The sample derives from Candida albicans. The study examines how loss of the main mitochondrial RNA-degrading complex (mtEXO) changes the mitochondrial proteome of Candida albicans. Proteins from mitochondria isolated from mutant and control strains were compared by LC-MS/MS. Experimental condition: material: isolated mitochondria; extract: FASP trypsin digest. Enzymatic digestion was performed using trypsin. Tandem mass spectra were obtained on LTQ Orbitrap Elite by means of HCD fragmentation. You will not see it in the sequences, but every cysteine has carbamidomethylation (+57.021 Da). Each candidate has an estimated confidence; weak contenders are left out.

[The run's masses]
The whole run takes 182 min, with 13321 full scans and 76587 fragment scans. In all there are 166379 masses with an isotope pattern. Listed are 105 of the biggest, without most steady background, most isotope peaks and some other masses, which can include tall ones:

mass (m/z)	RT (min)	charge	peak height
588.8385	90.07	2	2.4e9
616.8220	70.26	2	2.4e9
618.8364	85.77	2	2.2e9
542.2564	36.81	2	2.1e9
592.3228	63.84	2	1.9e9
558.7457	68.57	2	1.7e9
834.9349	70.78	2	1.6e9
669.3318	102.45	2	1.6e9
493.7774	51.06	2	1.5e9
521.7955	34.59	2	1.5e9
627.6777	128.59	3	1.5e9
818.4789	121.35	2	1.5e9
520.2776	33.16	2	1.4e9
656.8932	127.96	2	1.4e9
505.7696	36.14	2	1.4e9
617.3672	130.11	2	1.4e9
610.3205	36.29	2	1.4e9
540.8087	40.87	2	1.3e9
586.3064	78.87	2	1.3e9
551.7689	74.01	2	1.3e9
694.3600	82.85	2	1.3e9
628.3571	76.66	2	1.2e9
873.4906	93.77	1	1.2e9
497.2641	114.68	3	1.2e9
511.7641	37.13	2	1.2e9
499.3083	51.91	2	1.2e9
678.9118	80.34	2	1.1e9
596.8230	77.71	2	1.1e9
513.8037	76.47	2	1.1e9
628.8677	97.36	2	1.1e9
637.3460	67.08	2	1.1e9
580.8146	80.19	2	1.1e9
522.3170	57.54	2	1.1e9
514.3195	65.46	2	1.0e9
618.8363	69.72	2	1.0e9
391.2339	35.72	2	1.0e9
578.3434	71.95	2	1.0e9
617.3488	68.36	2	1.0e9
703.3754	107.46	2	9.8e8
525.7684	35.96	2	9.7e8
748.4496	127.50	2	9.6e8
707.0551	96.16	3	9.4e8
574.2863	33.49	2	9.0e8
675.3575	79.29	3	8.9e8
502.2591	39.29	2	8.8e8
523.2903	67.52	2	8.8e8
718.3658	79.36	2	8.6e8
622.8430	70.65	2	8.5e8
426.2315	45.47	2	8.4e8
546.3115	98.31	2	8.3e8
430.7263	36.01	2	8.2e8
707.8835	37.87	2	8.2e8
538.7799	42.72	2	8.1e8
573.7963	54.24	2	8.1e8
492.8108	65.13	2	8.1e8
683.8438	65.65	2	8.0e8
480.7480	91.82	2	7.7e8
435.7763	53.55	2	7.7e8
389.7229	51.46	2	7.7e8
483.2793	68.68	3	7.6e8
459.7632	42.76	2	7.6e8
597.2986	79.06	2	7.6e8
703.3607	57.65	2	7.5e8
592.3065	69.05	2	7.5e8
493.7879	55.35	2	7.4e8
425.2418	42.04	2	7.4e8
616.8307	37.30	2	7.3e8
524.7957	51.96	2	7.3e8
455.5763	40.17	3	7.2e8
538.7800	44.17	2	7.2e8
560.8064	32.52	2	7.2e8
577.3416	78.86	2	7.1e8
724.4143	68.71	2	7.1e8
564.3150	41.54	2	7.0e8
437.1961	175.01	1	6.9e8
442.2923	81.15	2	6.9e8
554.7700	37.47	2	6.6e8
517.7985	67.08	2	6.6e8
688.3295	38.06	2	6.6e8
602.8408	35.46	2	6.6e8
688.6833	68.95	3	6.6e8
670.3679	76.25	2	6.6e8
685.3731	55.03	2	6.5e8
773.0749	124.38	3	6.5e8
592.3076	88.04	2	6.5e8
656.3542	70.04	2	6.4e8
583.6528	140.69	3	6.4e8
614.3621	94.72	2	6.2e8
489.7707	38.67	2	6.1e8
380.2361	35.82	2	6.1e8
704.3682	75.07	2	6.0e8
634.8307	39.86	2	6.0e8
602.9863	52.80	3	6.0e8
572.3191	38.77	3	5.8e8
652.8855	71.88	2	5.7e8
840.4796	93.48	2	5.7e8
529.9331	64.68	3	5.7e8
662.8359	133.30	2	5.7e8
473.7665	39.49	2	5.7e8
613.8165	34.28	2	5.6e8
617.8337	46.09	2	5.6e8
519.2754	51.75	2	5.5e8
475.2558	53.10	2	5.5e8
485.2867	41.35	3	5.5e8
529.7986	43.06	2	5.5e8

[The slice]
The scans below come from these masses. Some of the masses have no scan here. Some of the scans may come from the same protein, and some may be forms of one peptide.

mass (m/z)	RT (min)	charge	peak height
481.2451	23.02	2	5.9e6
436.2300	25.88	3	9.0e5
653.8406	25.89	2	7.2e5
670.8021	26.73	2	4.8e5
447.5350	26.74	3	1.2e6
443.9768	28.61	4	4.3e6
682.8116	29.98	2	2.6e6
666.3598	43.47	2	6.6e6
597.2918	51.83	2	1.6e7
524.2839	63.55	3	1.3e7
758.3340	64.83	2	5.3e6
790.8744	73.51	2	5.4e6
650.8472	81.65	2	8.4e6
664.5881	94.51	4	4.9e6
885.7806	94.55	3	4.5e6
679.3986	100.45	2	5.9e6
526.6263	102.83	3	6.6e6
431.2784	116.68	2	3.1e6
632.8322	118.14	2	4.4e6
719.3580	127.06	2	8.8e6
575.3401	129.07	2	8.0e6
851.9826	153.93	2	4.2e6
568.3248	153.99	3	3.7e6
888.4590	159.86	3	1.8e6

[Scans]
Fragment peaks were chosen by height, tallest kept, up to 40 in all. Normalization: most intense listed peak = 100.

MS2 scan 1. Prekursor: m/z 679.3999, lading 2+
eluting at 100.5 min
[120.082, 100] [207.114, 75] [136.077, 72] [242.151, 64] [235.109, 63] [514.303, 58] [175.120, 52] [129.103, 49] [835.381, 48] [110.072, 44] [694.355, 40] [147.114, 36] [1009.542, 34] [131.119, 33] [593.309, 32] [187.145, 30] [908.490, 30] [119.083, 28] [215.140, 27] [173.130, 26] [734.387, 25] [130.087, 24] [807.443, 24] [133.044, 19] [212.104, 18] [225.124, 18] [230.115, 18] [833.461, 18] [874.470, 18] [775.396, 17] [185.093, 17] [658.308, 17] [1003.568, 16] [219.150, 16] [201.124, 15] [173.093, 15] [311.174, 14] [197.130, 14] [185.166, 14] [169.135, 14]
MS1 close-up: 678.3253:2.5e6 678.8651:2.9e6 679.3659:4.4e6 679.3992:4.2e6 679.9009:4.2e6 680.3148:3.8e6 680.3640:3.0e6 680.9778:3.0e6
Rank 1: LQIGLVGYPNVGK 99%
Annotation:
[120.082, 100] [?] [207.114, 75] [?] [136.077, 72] [immonium Y] [242.151, 64] [b2] [235.109, 63] [?] [514.303, 58] [y5] [175.120, 52] [?] [129.103, 49] [y1-H2O] [835.381, 48] [?] [110.072, 44] [?] [694.355, 40] [?] [147.114, 36] [y1] [1009.542, 34] [?] [131.119, 33] [?] [593.309, 32] [?] [187.145, 30] [?] [908.490, 30] [?] [119.083, 28] [?] [215.140, 27] [?] [173.130, 26] [?] [734.387, 25] [y7] [130.087, 24] [y1-NH3] [807.443, 24] [?] [133.044, 19] [?] [212.104, 18] [?] [225.124, 18] [b2-NH3] [230.115, 18] [?] [833.461, 18] [y8] [874.470, 18] [?] [775.396, 17] [?] [185.093, 17] [?] [658.308, 17] [?] [1003.568, 16] [y10] [219.150, 16] [?] [201.124, 15] [?] [173.093, 15] [?] [311.174, 14] [PNV internal] [197.130, 14] [?] [185.166, 14] [?] [169.135, 14] [?]

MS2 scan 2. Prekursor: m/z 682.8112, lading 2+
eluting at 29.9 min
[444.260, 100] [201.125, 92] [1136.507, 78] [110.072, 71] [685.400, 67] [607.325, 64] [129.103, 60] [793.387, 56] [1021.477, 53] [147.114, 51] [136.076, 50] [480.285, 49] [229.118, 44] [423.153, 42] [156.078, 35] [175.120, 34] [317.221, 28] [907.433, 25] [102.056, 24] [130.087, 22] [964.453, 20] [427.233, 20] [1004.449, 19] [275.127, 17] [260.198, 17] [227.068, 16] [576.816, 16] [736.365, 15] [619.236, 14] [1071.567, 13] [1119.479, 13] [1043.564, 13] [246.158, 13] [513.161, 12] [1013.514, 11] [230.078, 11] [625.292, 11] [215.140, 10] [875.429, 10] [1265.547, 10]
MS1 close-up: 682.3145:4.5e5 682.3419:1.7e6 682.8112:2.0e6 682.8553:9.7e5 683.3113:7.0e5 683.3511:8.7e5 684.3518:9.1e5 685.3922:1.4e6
Rank 1: VEDGGNGEYPTAR 99%
Annotation:
[444.260, 100] [y4] [201.125, 92] [a2] [1136.507, 78] [y11] [110.072, 71] [?] [685.400, 67] [?] [607.325, 64] [y5] [129.103, 60] [?] [793.387, 56] [y7] [1021.477, 53] [y10] [147.114, 51] [?] [136.076, 50] [immonium Y] [480.285, 49] [?] [229.118, 44] [b2] [423.153, 42] [?] [156.078, 35] [?] [175.120, 34] [y1] [317.221, 28] [?] [907.433, 25] [y8] [102.056, 24] [immonium E] [130.087, 22] [?] [964.453, 20] [y9] [427.233, 20] [y4-NH3] [1004.449, 19] [y10-NH3] [275.127, 17] [?] [260.198, 17] [?] [227.068, 16] [?] [576.816, 16] [?] [736.365, 15] [y6] [619.236, 14] [?] [1071.567, 13] [?] [1119.479, 13] [?] [1043.564, 13] [?] [246.158, 13] [y2] [513.161, 12] [?] [1013.514, 11] [?] [230.078, 11] [DGG internal] [625.292, 11] [?] [215.140, 10] [?] [875.429, 10] [?] [1265.547, 10] [y12]

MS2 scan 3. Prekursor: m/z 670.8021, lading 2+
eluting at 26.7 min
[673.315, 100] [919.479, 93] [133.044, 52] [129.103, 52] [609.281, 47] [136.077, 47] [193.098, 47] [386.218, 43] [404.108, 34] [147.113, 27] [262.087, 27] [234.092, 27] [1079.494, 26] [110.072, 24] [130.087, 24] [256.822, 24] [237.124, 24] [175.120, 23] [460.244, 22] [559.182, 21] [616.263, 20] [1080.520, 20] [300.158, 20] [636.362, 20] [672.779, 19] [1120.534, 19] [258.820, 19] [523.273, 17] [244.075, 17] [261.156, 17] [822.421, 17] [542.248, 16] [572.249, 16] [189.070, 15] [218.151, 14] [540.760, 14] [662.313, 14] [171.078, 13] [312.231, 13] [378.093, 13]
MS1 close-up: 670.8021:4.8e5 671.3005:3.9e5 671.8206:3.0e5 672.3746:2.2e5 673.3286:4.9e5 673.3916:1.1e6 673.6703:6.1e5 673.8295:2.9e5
Rank 1: CTCPGELHPNR 99%
Annotation:
[673.315, 100] [?] [919.479, 93] [y8] [133.044, 52] [a1] [129.103, 52] [?] [609.281, 47] [?] [136.077, 47] [?] [193.098, 47] [?] [386.218, 43] [y3] [404.108, 34] [b3-H2O] [147.113, 27] [?] [262.087, 27] [b2] [234.092, 27] [a2] [1079.494, 26] [y9] [110.072, 24] [immonium H] [130.087, 24] [?] [256.822, 24] [?] [237.124, 24] [?] [175.120, 23] [y1] [460.244, 22] [y8^2+] [559.182, 21] [?] [616.263, 20] [?] [1080.520, 20] [?] [300.158, 20] [GEL internal] [636.362, 20] [y5] [672.779, 19] [?] [1120.534, 19] [?] [258.820, 19] [?] [523.273, 17] [y4] [244.075, 17] [b2-H2O] [261.156, 17] [?] [822.421, 17] [y7] [542.248, 16] [?] [572.249, 16] [?] [189.070, 15] [?] [218.151, 14] [?] [540.760, 14] [?] [662.313, 14] [?] [171.078, 13] [?] [312.231, 13] [?] [378.093, 13] [?]

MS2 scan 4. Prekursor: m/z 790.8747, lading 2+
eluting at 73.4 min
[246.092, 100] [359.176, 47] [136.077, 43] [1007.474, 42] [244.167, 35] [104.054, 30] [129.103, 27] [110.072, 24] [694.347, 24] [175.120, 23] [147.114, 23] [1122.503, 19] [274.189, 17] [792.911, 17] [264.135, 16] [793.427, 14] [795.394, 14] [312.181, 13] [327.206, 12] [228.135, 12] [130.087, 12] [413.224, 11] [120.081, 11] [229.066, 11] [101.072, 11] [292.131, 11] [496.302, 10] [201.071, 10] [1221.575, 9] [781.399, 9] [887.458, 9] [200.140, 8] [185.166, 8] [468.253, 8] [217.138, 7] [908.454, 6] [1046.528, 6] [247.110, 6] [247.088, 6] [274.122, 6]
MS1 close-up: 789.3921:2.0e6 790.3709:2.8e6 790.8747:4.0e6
Rank 1: MNLVDPDTPESAYK selected as M+1 99%
Annotation:
[246.092, 100] [b2] [359.176, 47] [b3] [136.077, 43] [immonium Y] [1007.474, 42] [y9] [244.167, 35] [?] [104.054, 30] [immonium M] [129.103, 27] [y1-H2O] [110.072, 24] [?] [694.347, 24] [y6] [175.120, 23] [?] [147.114, 23] [y1] [1122.503, 19] [y10] [274.189, 17] [?] [792.911, 17] [?] [264.135, 16] [?] [793.427, 14] [?] [795.394, 14] [y7] [312.181, 13] [?] [327.206, 12] [NLV internal] [228.135, 12] [NL internal] [130.087, 12] [y1-NH3] [413.224, 11] [?] [120.081, 11] [?] [229.066, 11] [b2-NH3] [101.072, 11] [?] [292.131, 11] [?] [496.302, 10] [?] [201.071, 10] [?] [1221.575, 9] [y11] [781.399, 9] [?] [887.458, 9] [?] [200.140, 8] [NL-CO internal] [185.166, 8] [?] [468.253, 8] [y4] [217.138, 7] [?] [908.454, 6] [?] [1046.528, 6] [?] [247.110, 6] [?] [247.088, 6] [?] [274.122, 6] [?]

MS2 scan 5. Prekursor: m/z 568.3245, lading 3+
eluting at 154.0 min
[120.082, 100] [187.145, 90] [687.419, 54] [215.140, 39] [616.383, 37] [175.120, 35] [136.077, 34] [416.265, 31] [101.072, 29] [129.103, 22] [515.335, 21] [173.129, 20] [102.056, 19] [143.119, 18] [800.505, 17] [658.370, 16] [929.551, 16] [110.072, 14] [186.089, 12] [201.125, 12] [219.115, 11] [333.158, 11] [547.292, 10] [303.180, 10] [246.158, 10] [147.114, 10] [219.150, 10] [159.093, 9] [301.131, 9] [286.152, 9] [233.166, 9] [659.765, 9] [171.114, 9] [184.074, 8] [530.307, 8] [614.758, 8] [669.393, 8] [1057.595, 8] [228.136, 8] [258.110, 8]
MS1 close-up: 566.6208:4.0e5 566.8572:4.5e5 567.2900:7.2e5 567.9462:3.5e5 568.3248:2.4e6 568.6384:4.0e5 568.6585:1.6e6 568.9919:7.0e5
Rank 1: TLFANVQEIATVLQR 99%
Annotation:
[120.082, 100] [immonium F] [187.145, 90] [a2] [687.419, 54] [y6] [215.140, 39] [b2] [616.383, 37] [y5] [175.120, 35] [y1] [136.077, 34] [?] [416.265, 31] [y3] [101.072, 29] [immonium Q] [129.103, 22] [?] [515.335, 21] [y4] [173.129, 20] [TV-CO internal] [102.056, 19] [immonium E] [143.119, 18] [?] [800.505, 17] [y7] [658.370, 16] [?] [929.551, 16] [y8] [110.072, 14] [?] [186.089, 12] [AN internal] [201.125, 12] [TV internal] [219.115, 11] [FA internal] [333.158, 11] [FAN internal] [547.292, 10] [b5] [303.180, 10] [y2] [246.158, 10] [?] [147.114, 10] [?] [219.150, 10] [?] [159.093, 9] [?] [301.131, 9] [?] [286.152, 9] [y2-NH3] [233.166, 9] [?] [659.765, 9] [?] [171.114, 9] [?] [184.074, 8] [?] [530.307, 8] [?] [614.758, 8] [?] [669.393, 8] [?] [1057.595, 8] [?] [228.136, 8] [VQ internal] [258.110, 8] [QE internal]

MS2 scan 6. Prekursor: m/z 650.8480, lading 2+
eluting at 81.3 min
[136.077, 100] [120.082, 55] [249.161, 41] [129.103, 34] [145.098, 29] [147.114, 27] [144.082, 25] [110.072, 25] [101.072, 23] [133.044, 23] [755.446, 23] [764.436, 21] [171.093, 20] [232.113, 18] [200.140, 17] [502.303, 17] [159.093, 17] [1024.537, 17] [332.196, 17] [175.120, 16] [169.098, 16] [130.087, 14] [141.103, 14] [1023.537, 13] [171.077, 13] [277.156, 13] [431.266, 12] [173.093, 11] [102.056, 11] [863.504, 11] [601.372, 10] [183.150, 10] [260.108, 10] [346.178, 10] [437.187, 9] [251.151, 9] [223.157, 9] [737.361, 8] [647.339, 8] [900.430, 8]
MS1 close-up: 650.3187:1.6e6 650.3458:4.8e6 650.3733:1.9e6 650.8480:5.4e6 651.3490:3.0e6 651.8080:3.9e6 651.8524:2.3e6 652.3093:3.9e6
Rank 1: no peptide assigned

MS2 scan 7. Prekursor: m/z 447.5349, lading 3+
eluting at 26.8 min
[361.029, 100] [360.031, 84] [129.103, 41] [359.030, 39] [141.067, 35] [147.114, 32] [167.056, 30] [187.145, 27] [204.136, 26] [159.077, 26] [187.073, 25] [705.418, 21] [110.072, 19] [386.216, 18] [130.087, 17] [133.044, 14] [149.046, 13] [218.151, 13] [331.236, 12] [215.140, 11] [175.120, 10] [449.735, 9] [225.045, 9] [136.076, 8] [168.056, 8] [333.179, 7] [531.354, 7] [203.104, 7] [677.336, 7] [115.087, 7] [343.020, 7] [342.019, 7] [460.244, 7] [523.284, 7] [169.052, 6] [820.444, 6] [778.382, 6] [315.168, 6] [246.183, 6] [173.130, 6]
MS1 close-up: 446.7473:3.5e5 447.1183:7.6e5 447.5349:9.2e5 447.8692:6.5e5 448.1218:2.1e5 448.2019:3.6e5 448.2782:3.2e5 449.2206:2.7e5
Same neutral mass as scan 3, at another charge and at about the same time. The peaks in common include that scan's y1, y3, y4 and y8^2+.
Rank 1: CTCPGELHPNR 90%
Annotation:
[361.029, 100] [?] [360.031, 84] [?] [129.103, 41] [?] [359.030, 39] [?] [141.067, 35] [?] [147.114, 32] [?] [167.056, 30] [?] [187.145, 27] [?] [204.136, 26] [?] [159.077, 26] [?] [187.073, 25] [?] [705.418, 21] [?] [110.072, 19] [immonium H] [386.216, 18] [y3] [130.087, 17] [?] [133.044, 14] [a1] [149.046, 13] [?] [218.151, 13] [?] [331.236, 12] [?] [215.140, 11] [?] [175.120, 10] [y1] [449.735, 9] [?] [225.045, 9] [?] [136.076, 8] [?] [168.056, 8] [?] [333.179, 7] [?] [531.354, 7] [?] [203.104, 7] [?] [677.336, 7] [?] [115.087, 7] [?] [343.020, 7] [?] [342.019, 7] [?] [460.244, 7] [y8^2+] [523.284, 7] [y4] [169.052, 6] [?] [820.444, 6] [?] [778.382, 6] [?] [315.168, 6] [?] [246.183, 6] [?] [173.130, 6] [?]
Apparently also in the isolation window: ADSSTVLAK, charge 2, m/z 446.24; its peaks: y1 147.114, b2 187.073, y2 218.151, y3 331.236, y5 531.354, y7 705.418, y8 820.444

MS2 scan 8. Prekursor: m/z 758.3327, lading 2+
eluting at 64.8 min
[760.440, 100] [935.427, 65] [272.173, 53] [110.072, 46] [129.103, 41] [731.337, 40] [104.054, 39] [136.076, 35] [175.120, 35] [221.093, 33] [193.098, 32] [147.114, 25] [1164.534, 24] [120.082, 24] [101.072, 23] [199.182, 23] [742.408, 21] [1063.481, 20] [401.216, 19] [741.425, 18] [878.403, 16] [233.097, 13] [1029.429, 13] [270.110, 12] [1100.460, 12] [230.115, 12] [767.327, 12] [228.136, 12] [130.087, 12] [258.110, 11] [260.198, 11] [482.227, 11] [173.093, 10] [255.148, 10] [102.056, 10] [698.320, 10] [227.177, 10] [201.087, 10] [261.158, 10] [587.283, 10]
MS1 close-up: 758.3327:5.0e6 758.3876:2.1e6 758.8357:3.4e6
Rank 1: GYMTQGFGSADEPR 99%
Annotation:
[760.440, 100] [?] [935.427, 65] [y9] [272.173, 53] [y2] [110.072, 46] [?] [129.103, 41] [?] [731.337, 40] [y7] [104.054, 39] [immonium M] [136.076, 35] [immonium Y] [175.120, 35] [y1] [221.093, 33] [b2] [193.098, 32] [a2] [147.114, 25] [?] [1164.534, 24] [y11] [120.082, 24] [immonium F] [101.072, 23] [immonium Q] [199.182, 23] [?] [742.408, 21] [?] [1063.481, 20] [y10] [401.216, 19] [y3] [741.425, 18] [?] [878.403, 16] [y8] [233.097, 13] [MT internal] [1029.429, 13] [?] [270.110, 12] [?] [1100.460, 12] [?] [230.115, 12] [TQ internal] [767.327, 12] [b7-H2O] [228.136, 12] [?] [130.087, 12] [?] [258.110, 11] [?] [260.198, 11] [?] [482.227, 11] [?] [173.093, 10] [?] [255.148, 10] [y2-NH3] [102.056, 10] [immonium E] [698.320, 10] [?] [227.177, 10] [?] [201.087, 10] [?] [261.158, 10] [?] [587.283, 10] [y5]

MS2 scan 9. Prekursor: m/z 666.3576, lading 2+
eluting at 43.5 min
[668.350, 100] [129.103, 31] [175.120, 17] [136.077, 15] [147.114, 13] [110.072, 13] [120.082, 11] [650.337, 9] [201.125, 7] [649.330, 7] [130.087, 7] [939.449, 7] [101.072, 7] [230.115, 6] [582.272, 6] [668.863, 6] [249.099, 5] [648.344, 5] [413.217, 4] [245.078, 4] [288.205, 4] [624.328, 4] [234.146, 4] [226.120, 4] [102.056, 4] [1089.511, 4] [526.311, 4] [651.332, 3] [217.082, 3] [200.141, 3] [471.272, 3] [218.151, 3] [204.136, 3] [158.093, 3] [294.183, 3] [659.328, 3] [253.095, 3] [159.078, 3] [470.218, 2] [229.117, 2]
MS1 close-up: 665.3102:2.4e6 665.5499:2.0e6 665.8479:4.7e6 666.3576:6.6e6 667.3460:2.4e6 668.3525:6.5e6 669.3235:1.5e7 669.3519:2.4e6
Rank 1: KIDINDEENIK selected as M+1 45%; VTEHLNEFKSK 5%
The evidence is split between these peptides.
Annotation (best match):
[668.350, 100] [?] [129.103, 31] [y1-H2O] [175.120, 17] [?] [136.077, 15] [?] [147.114, 13] [y1] [110.072, 13] [?] [120.082, 11] [?] [650.337, 9] [?] [201.125, 7] [?] [649.330, 7] [?] [130.087, 7] [y1-NH3] [939.449, 7] [b8-H2O] [101.072, 7] [?] [230.115, 6] [?] [582.272, 6] [?] [668.863, 6] [?] [249.099, 5] [?] [648.344, 5] [?] [413.217, 4] [?] [245.078, 4] [?] [288.205, 4] [?] [624.328, 4] [?] [234.146, 4] [?] [226.120, 4] [?] [102.056, 4] [immonium E] [1089.511, 4] [y9] [526.311, 4] [?] [651.332, 3] [?] [217.082, 3] [?] [200.141, 3] [?] [471.272, 3] [?] [218.151, 3] [?] [204.136, 3] [?] [158.093, 3] [?] [294.183, 3] [?] [659.328, 3] [?] [253.095, 3] [?] [159.078, 3] [?] [470.218, 2] [b8-H2O^2+] [229.117, 2] [?]

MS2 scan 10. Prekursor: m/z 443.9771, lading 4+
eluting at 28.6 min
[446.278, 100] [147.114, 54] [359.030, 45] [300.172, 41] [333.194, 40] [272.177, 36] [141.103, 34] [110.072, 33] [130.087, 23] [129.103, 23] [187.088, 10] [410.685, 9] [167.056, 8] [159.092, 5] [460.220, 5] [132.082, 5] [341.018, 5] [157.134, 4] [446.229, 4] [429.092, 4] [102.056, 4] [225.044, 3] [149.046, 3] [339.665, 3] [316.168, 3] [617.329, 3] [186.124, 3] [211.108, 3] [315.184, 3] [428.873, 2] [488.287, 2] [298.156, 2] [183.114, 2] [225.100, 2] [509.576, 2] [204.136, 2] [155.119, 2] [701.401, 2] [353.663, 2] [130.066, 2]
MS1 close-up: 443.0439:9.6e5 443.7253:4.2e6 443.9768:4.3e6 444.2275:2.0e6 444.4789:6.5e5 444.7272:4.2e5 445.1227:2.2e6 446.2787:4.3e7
Rank 1: none found

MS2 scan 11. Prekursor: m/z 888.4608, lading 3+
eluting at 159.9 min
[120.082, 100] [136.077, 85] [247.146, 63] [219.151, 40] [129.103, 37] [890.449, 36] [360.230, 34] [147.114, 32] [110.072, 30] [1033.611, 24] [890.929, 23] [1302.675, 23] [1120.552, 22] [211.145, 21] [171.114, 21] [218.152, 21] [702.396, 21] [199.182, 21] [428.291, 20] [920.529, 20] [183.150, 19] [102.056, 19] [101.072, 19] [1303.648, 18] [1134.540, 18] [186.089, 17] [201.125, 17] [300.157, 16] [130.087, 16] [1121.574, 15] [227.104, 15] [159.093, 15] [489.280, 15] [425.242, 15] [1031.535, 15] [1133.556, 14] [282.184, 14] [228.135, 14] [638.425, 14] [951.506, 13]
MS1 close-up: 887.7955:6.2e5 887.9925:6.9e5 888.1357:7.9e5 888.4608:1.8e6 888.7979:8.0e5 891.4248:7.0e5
Rank 1: SPEHLIQYLFAELGTTGSIDGEKR selected as M+2 50%; MSSSQELYTSLSRRPPQQPLNDK selected as M+1 10%
The evidence is split between these peptides.
Annotation (best match):
[120.082, 100] [immonium F] [136.077, 85] [immonium Y] [247.146, 63] [?] [219.151, 40] [?] [129.103, 37] [?] [890.449, 36] [?] [360.230, 34] [?] [147.114, 32] [?] [110.072, 30] [immonium H] [1033.611, 24] [?] [890.929, 23] [?] [1302.675, 23] [?] [1120.552, 22] [y11] [211.145, 21] [?] [171.114, 21] [?] [218.152, 21] [?] [702.396, 21] [?] [199.182, 21] [?] [428.291, 20] [?] [920.529, 20] [?] [183.150, 19] [?] [102.056, 19] [immonium E] [101.072, 19] [immonium Q] [1303.648, 18] [?] [1134.540, 18] [?] [186.089, 17] [?] [201.125, 17] [?] [300.157, 16] [ELG internal] [130.087, 16] [?] [1121.574, 15] [?] [227.104, 15] [?] [159.093, 15] [?] [489.280, 15] [y4] [425.242, 15] [?] [1031.535, 15] [?] [1133.556, 14] [?] [282.184, 14] [?] [228.135, 14] [?] [638.425, 14] [?] [951.506, 13] [?]

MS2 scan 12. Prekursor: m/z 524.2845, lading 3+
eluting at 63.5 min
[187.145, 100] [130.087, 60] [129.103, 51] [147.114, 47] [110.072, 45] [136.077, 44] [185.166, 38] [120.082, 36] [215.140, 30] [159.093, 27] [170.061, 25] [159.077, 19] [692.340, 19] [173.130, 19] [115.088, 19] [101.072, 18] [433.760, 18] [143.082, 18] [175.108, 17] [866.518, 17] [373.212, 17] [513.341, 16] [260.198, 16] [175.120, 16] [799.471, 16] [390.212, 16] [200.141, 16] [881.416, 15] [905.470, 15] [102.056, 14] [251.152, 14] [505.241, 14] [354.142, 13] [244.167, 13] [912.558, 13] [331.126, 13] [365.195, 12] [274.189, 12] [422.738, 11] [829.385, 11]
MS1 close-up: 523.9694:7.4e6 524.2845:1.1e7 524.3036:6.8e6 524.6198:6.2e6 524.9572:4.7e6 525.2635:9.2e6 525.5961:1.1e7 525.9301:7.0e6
Rank 1: VILNHLNYVDSQR 70%
Annotation:
[187.145, 100] [?] [130.087, 60] [?] [129.103, 51] [?] [147.114, 47] [?] [110.072, 45] [immonium H] [136.077, 44] [immonium Y] [185.166, 38] [a2] [120.082, 36] [?] [215.140, 30] [?] [159.093, 27] [?] [170.061, 25] [?] [159.077, 19] [?] [692.340, 19] [?] [173.130, 19] [?] [115.088, 19] [?] [101.072, 18] [immonium Q] [433.760, 18] [?] [143.082, 18] [?] [175.108, 17] [?] [866.518, 17] [?] [373.212, 17] [?] [513.341, 16] [?] [260.198, 16] [?] [175.120, 16] [y1] [799.471, 16] [?] [390.212, 16] [y3] [200.141, 16] [?] [881.416, 15] [y7] [905.470, 15] [?] [102.056, 14] [?] [251.152, 14] [?] [505.241, 14] [y4] [354.142, 13] [?] [244.167, 13] [?] [912.558, 13] [?] [331.126, 13] [?] [365.195, 12] [?] [274.189, 12] [?] [422.738, 11] [?] [829.385, 11] [?]

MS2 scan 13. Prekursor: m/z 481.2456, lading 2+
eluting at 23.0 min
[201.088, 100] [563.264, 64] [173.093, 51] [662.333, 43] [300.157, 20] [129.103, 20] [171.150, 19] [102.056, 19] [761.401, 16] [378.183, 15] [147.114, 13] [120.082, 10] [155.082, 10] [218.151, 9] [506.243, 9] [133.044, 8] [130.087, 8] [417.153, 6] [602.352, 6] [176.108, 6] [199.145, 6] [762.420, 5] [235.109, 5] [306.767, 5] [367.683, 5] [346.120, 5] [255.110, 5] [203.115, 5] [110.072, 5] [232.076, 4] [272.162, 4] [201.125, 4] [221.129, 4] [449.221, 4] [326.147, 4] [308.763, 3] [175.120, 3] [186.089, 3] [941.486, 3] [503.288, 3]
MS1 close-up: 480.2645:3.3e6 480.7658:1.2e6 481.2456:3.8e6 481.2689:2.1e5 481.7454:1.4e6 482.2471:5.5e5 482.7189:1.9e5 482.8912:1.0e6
Rank 1: AEVVGGACAK 99%
Annotation:
[201.088, 100] [b2] [563.264, 64] [y6] [173.093, 51] [a2] [662.333, 43] [y7] [300.157, 20] [b3] [129.103, 20] [y1-H2O] [171.150, 19] [VV-CO internal] [102.056, 19] [immonium E] [761.401, 16] [y8] [378.183, 15] [y3] [147.114, 13] [y1] [120.082, 10] [?] [155.082, 10] [?] [218.151, 9] [y2] [506.243, 9] [y5] [133.044, 8] [immonium C(cam)] [130.087, 8] [y1-NH3] [417.153, 6] [?] [602.352, 6] [?] [176.108, 6] [?] [199.145, 6] [VV internal] [762.420, 5] [?] [235.109, 5] [?] [306.767, 5] [?] [367.683, 5] [?] [346.120, 5] [GGAC internal] [255.110, 5] [?] [203.115, 5] [?] [110.072, 5] [?] [232.076, 4] [AC internal] [272.162, 4] [a3] [201.125, 4] [y2-NH3] [221.129, 4] [?] [449.221, 4] [y4] [326.147, 4] [?] [308.763, 3] [?] [175.120, 3] [?] [186.089, 3] [GGA internal] [941.486, 3] [?] [503.288, 3] [?]

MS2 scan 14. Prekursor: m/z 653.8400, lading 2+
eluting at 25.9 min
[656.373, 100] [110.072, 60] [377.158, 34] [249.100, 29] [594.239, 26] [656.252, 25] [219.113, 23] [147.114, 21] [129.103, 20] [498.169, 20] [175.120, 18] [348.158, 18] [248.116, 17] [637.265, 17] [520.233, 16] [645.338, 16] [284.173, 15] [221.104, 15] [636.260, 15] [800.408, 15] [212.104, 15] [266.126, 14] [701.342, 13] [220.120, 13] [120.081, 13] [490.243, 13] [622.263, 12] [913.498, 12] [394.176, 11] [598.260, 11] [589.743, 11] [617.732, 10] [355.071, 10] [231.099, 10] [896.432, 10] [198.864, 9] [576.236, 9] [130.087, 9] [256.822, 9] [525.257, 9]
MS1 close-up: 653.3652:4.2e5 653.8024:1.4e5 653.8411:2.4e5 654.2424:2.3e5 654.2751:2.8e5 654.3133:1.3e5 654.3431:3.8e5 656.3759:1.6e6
Rank 1: QHQIVSAMQHK 99%
Annotation:
[656.373, 100] [?] [110.072, 60] [immonium H] [377.158, 34] [b3-NH3] [249.100, 29] [b2-NH3] [594.239, 26] [?] [656.252, 25] [?] [219.113, 23] [?] [147.114, 21] [y1] [129.103, 20] [y1-H2O] [498.169, 20] [?] [175.120, 18] [?] [348.158, 18] [?] [248.116, 17] [b2-H2O] [637.265, 17] [?] [520.233, 16] [?] [645.338, 16] [?] [284.173, 15] [y2] [221.104, 15] [?] [636.260, 15] [?] [800.408, 15] [y7] [212.104, 15] [?] [266.126, 14] [b2] [701.342, 13] [y6] [220.120, 13] [?] [120.081, 13] [?] [490.243, 13] [b4-NH3] [622.263, 12] [?] [913.498, 12] [y8] [394.176, 11] [?] [598.260, 11] [?] [589.743, 11] [?] [617.732, 10] [?] [355.071, 10] [?] [231.099, 10] [?] [896.432, 10] [?] [198.864, 9] [?] [576.236, 9] [?] [130.087, 9] [y1-NH3] [256.822, 9] [?] [525.257, 9] [?]

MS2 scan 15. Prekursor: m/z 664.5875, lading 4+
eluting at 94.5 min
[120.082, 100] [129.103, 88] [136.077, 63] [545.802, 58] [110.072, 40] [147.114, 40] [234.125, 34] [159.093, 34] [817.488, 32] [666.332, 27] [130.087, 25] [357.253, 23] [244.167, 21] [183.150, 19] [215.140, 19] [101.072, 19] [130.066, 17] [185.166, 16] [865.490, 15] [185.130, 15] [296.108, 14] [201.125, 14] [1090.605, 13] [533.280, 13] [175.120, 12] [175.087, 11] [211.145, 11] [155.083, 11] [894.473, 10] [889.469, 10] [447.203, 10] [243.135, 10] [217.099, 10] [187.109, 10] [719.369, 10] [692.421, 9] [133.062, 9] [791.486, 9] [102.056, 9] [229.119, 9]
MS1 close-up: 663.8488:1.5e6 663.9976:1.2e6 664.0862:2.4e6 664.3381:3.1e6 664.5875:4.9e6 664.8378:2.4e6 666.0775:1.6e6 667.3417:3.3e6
Rank 1: NFQMYHDSNSNLSGLKPISYPLK selected as M+2 55%
Annotation:
[120.082, 100] [immonium F] [129.103, 88] [y1-H2O] [136.077, 63] [immonium Y] [545.802, 58] [?] [110.072, 40] [immonium H] [147.114, 40] [y1] [234.125, 34] [a2] [159.093, 34] [?] [817.488, 32] [y7] [666.332, 27] [?] [130.087, 25] [y1-NH3] [357.253, 23] [y3] [244.167, 21] [?] [183.150, 19] [?] [215.140, 19] [?] [101.072, 19] [immonium Q] [130.066, 17] [?] [185.166, 16] [?] [865.490, 15] [?] [185.130, 15] [?] [296.108, 14] [?] [201.125, 14] [?] [1090.605, 13] [?] [533.280, 13] [?] [175.120, 12] [?] [175.087, 11] [?] [211.145, 11] [?] [155.083, 11] [?] [894.473, 10] [?] [889.469, 10] [?] [447.203, 10] [?] [243.135, 10] [?] [217.099, 10] [?] [187.109, 10] [?] [719.369, 10] [?] [692.421, 9] [?] [133.062, 9] [?] [791.486, 9] [?] [102.056, 9] [?] [229.119, 9] [?]

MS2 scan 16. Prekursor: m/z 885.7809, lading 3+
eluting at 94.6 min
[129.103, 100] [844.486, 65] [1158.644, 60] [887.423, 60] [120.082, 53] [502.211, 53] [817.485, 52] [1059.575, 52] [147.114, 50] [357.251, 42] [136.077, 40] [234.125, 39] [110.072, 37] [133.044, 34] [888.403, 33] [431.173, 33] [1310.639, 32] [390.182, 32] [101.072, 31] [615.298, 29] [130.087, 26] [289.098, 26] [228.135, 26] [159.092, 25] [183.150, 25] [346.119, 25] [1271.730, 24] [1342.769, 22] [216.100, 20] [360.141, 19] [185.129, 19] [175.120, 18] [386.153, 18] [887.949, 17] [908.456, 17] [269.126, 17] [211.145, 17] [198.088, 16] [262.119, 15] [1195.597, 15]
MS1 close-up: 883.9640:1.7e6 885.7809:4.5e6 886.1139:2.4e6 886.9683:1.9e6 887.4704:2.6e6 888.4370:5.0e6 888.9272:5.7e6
Rank 1: NFQMYHDSNSNLSGLKPISYPLK selected as M+2 55%
Annotation:
[129.103, 100] [y1-H2O] [844.486, 65] [?] [1158.644, 60] [?] [887.423, 60] [?] [120.082, 53] [immonium F] [502.211, 53] [?] [817.485, 52] [y7] [1059.575, 52] [?] [147.114, 50] [y1] [357.251, 42] [y3] [136.077, 40] [immonium Y] [234.125, 39] [a2] [110.072, 37] [immonium H] [133.044, 34] [?] [888.403, 33] [?] [431.173, 33] [?] [1310.639, 32] [?] [390.182, 32] [b3] [101.072, 31] [immonium Q] [615.298, 29] [?] [130.087, 26] [y1-NH3] [289.098, 26] [?] [228.135, 26] [?] [159.092, 25] [?] [183.150, 25] [?] [346.119, 25] [?] [1271.730, 24] [?] [1342.769, 22] [?] [216.100, 20] [?] [360.141, 19] [?] [185.129, 19] [?] [175.120, 18] [?] [386.153, 18] [?] [887.949, 17] [?] [908.456, 17] [?] [269.126, 17] [?] [211.145, 17] [?] [198.088, 16] [?] [262.119, 15] [b2] [1195.597, 15] [?]

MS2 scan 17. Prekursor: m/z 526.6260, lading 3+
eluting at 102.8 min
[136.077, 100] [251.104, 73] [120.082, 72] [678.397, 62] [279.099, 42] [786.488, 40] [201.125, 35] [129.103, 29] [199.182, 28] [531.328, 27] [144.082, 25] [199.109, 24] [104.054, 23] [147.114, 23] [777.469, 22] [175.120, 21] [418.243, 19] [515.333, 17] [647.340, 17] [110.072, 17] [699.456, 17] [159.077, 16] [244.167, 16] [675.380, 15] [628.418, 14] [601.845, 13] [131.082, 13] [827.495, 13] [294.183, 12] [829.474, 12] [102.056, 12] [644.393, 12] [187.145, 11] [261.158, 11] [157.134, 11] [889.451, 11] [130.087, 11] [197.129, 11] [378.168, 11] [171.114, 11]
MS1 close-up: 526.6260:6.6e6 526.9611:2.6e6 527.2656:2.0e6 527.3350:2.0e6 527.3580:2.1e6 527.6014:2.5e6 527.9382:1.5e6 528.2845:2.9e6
Rank 1: not identified

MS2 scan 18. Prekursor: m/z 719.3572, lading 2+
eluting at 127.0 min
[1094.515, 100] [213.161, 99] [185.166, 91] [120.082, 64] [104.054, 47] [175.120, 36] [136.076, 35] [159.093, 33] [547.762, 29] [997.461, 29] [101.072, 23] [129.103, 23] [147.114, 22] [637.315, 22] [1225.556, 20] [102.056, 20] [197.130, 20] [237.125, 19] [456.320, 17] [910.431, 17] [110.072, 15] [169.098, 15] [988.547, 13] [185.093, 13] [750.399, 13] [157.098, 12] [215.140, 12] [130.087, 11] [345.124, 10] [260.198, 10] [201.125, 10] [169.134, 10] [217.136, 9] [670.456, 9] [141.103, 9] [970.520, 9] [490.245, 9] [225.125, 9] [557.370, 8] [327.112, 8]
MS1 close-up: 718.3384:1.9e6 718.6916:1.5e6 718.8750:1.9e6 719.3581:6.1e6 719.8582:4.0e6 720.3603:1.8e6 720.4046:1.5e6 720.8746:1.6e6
Rank 1: VLMPSCIFWER 99%
Annotation:
[1094.515, 100] [y8] [213.161, 99] [b2] [185.166, 91] [a2] [120.082, 64] [immonium F] [104.054, 47] [immonium M] [175.120, 36] [y1] [136.076, 35] [?] [159.093, 33] [immonium W] [547.762, 29] [y8^2+] [997.461, 29] [y7] [101.072, 23] [?] [129.103, 23] [?] [147.114, 22] [?] [637.315, 22] [y4] [1225.556, 20] [y9] [102.056, 20] [immonium E] [197.130, 20] [?] [237.125, 19] [?] [456.320, 17] [?] [910.431, 17] [y6] [110.072, 15] [?] [169.098, 15] [?] [988.547, 13] [?] [185.093, 13] [PS internal] [750.399, 13] [y5] [157.098, 12] [PS-CO internal] [215.140, 12] [?] [130.087, 11] [?] [345.124, 10] [PSC internal] [260.198, 10] [?] [201.125, 10] [?] [169.134, 10] [?] [217.136, 9] [?] [670.456, 9] [?] [141.103, 9] [?] [970.520, 9] [?] [490.245, 9] [y3] [225.125, 9] [?] [557.370, 8] [?] [327.112, 8] [PSC-H2O internal]

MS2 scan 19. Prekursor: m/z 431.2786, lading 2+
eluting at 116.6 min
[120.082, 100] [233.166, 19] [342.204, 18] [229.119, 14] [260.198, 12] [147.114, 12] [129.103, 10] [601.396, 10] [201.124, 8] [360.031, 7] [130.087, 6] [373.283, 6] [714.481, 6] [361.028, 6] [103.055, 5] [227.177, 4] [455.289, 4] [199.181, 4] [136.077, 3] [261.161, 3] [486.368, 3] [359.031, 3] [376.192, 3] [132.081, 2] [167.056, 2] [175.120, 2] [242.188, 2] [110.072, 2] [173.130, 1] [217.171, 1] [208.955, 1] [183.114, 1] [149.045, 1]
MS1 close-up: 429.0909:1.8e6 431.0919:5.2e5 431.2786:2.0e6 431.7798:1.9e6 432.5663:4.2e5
Rank 1: FLDILLK 99%
Annotation:
[120.082, 100] [immonium F] [233.166, 19] [a2] [342.204, 18] [LDI internal] [229.119, 14] [LD internal] [260.198, 12] [y2] [147.114, 12] [y1] [129.103, 10] [y1-H2O] [601.396, 10] [y5] [201.124, 8] [LD-CO internal] [360.031, 7] [?] [130.087, 6] [y1-NH3] [373.283, 6] [y3] [714.481, 6] [y6] [361.028, 6] [?] [103.055, 5] [?] [227.177, 4] [IL internal] [455.289, 4] [LDIL internal] [199.181, 4] [IL-CO internal] [136.077, 3] [?] [261.161, 3] [b2] [486.368, 3] [y4] [359.031, 3] [?] [376.192, 3] [b3] [132.081, 2] [?] [167.056, 2] [?] [175.120, 2] [?] [242.188, 2] [y2-H2O] [110.072, 2] [?] [173.130, 1] [?] [217.171, 1] [?] [208.955, 1] [?] [183.114, 1] [?] [149.045, 1] [?]

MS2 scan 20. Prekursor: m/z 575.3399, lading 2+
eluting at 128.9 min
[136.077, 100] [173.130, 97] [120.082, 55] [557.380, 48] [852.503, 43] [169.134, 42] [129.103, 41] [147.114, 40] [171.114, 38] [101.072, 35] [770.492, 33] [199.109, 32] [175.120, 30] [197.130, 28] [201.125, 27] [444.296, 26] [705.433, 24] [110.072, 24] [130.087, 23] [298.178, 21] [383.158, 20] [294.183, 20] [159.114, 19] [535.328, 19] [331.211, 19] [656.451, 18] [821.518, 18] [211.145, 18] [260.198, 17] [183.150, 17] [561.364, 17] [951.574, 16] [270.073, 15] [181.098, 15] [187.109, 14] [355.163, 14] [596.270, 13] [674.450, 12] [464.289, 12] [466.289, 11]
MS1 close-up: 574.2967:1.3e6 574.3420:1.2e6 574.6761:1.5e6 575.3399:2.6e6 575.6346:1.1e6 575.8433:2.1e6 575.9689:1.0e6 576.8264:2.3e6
Rank 1: TPVFAVAGLFK 99%
Annotation:
[136.077, 100] [?] [173.130, 97] [?] [120.082, 55] [immonium F] [557.380, 48] [?] [852.503, 43] [y8] [169.134, 42] [?] [129.103, 41] [y1-H2O] [147.114, 40] [y1] [171.114, 38] [a2] [101.072, 35] [?] [770.492, 33] [?] [199.109, 32] [b2] [175.120, 30] [?] [197.130, 28] [?] [201.125, 27] [?] [444.296, 26] [?] [705.433, 24] [y7] [110.072, 24] [?] [130.087, 23] [y1-NH3] [298.178, 21] [b3] [383.158, 20] [?] [294.183, 20] [y2] [159.114, 19] [?] [535.328, 19] [y5] [331.211, 19] [?] [656.451, 18] [?] [821.518, 18] [?] [211.145, 18] [?] [260.198, 17] [?] [183.150, 17] [?] [561.364, 17] [?] [951.574, 16] [y9] [270.073, 15] [?] [181.098, 15] [b2-H2O] [187.109, 14] [?] [355.163, 14] [?] [596.270, 13] [?] [674.450, 12] [?] [464.289, 12] [y4] [466.289, 11] [?]

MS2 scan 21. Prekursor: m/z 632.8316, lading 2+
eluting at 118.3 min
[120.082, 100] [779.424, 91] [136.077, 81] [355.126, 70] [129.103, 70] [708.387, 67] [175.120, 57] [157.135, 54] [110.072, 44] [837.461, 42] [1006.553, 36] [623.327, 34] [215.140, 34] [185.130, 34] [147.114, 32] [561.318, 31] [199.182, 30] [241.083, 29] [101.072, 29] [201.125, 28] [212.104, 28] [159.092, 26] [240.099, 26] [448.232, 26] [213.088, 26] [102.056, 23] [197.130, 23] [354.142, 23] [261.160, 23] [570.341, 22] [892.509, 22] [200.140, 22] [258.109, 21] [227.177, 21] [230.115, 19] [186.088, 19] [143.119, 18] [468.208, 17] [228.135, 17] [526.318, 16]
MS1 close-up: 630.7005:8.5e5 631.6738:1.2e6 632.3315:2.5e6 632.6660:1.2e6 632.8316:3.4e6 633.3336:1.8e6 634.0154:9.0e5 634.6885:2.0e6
Rank 1: QENLAFLSWR selected as M+1 99%
Annotation:
[120.082, 100] [immonium F] [779.424, 91] [y6] [136.077, 81] [?] [355.126, 70] [b3-NH3] [129.103, 70] [?] [708.387, 67] [y5] [175.120, 57] [y1] [157.135, 54] [LA-CO internal] [110.072, 44] [?] [837.461, 42] [?] [1006.553, 36] [y8] [623.327, 34] [parent-H2O^2+] [215.140, 34] [?] [185.130, 34] [LA internal] [147.114, 32] [?] [561.318, 31] [y4] [199.182, 30] [?] [241.083, 29] [b2-NH3] [101.072, 29] [a1] [201.125, 28] [LS internal] [212.104, 28] [?] [159.092, 26] [immonium W] [240.099, 26] [b2-H2O] [448.232, 26] [y3] [213.088, 26] [?] [102.056, 23] [immonium E] [197.130, 23] [?] [354.142, 23] [b3-H2O] [261.160, 23] [FL internal] [570.341, 22] [?] [892.509, 22] [y7] [200.140, 22] [NL-CO internal] [258.109, 21] [b2] [227.177, 21] [?] [230.115, 19] [a2] [186.088, 19] [?] [143.119, 18] [?] [468.208, 17] [b4-NH3] [228.135, 17] [NL internal] [526.318, 16] [?]

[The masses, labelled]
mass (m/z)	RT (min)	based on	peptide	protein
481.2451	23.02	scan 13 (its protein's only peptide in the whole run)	AEVVGGACAK	COI1 (rests on one peptide)
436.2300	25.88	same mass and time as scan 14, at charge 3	QHQIVSAMQHK	GTPase (Q59S77)
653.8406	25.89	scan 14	QHQIVSAMQHK	GTPase (Q59S77)
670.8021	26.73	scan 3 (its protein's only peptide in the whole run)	CTCPGELHPNR	KRE6 (rests on one peptide)
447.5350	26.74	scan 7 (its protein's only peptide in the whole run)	CTCPGELHPNR	KRE6 (rests on one peptide)
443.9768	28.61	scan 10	unknown	-
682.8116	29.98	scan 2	VEDGGNGEYPTAR	GTPase (Q59S77)
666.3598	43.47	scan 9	KIDINDEENIK selected as M+1 (only a guess)	AB hydrolase-1 domain-containing protein (Q5AD17), if the peptide is right
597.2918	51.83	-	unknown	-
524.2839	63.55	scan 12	VILNHLNYVDSQR (uncertain)	Post-GPI attachment to proteins factor 3 (Q5AGD9), if the peptide is right
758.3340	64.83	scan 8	GYMTQGFGSADEPR	GTPase (Q59S77)
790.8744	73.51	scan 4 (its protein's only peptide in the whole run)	MNLVDPDTPESAYK selected as M+1	KRE6 (rests on one peptide)
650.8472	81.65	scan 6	unknown	-
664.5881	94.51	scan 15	NFQMYHDSNSNLSGLKPISYPLK selected as M+2 (uncertain)	AB hydrolase-1 domain-containing protein (Q5AD17), if the peptide is right
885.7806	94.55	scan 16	NFQMYHDSNSNLSGLKPISYPLK selected as M+2 (uncertain)	AB hydrolase-1 domain-containing protein (Q5AD17), if the peptide is right
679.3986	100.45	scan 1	LQIGLVGYPNVGK	GTPase (Q59S77)
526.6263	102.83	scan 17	unknown	-
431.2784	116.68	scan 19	FLDILLK	AB hydrolase-1 domain-containing protein (Q5AD17)
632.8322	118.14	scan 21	QENLAFLSWR selected as M+1	GTPase (Q59S77)
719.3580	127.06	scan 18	VLMPSCIFWER	AB hydrolase-1 domain-containing protein (Q5AD17)
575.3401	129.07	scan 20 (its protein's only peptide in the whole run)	TPVFAVAGLFK	GCD7 (rests on one peptide)
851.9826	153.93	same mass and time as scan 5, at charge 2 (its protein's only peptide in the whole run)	TLFANVQEIATVLQR	SUI3 (rests on one peptide)
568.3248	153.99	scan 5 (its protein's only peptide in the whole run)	TLFANVQEIATVLQR	SUI3 (rests on one peptide)
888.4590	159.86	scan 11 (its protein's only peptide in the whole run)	SPEHLIQYLFAELGTTGSIDGEKR selected as M+2 (only a guess)	SUI3, if the peptide is right (rests on one peptide)

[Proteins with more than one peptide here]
- Scans 1, 2, 8, 14 and 21: 5 peptides of GTPase (CAALFM_C602230WA, Q59S77). These scans cover residues 158-167, 356-368, 465-477, 488-501 and 557-567 of its 684 residues.
- Scans 3, 4 and 7: 2 peptides of Beta-glucan synthesis-associated protein KRE6 (KRE6, P87023). These scans cover residues 329-342 and 504-514 of its 740 residues.
- Scans 18 and 19: 2 peptides of AB hydrolase-1 domain-containing protein (CAALFM_C200740CA, Q5AD17). These scans cover residues 279-285 and 299-309 of its 540 residues. Scans 9, 15 and 16 may belong here too.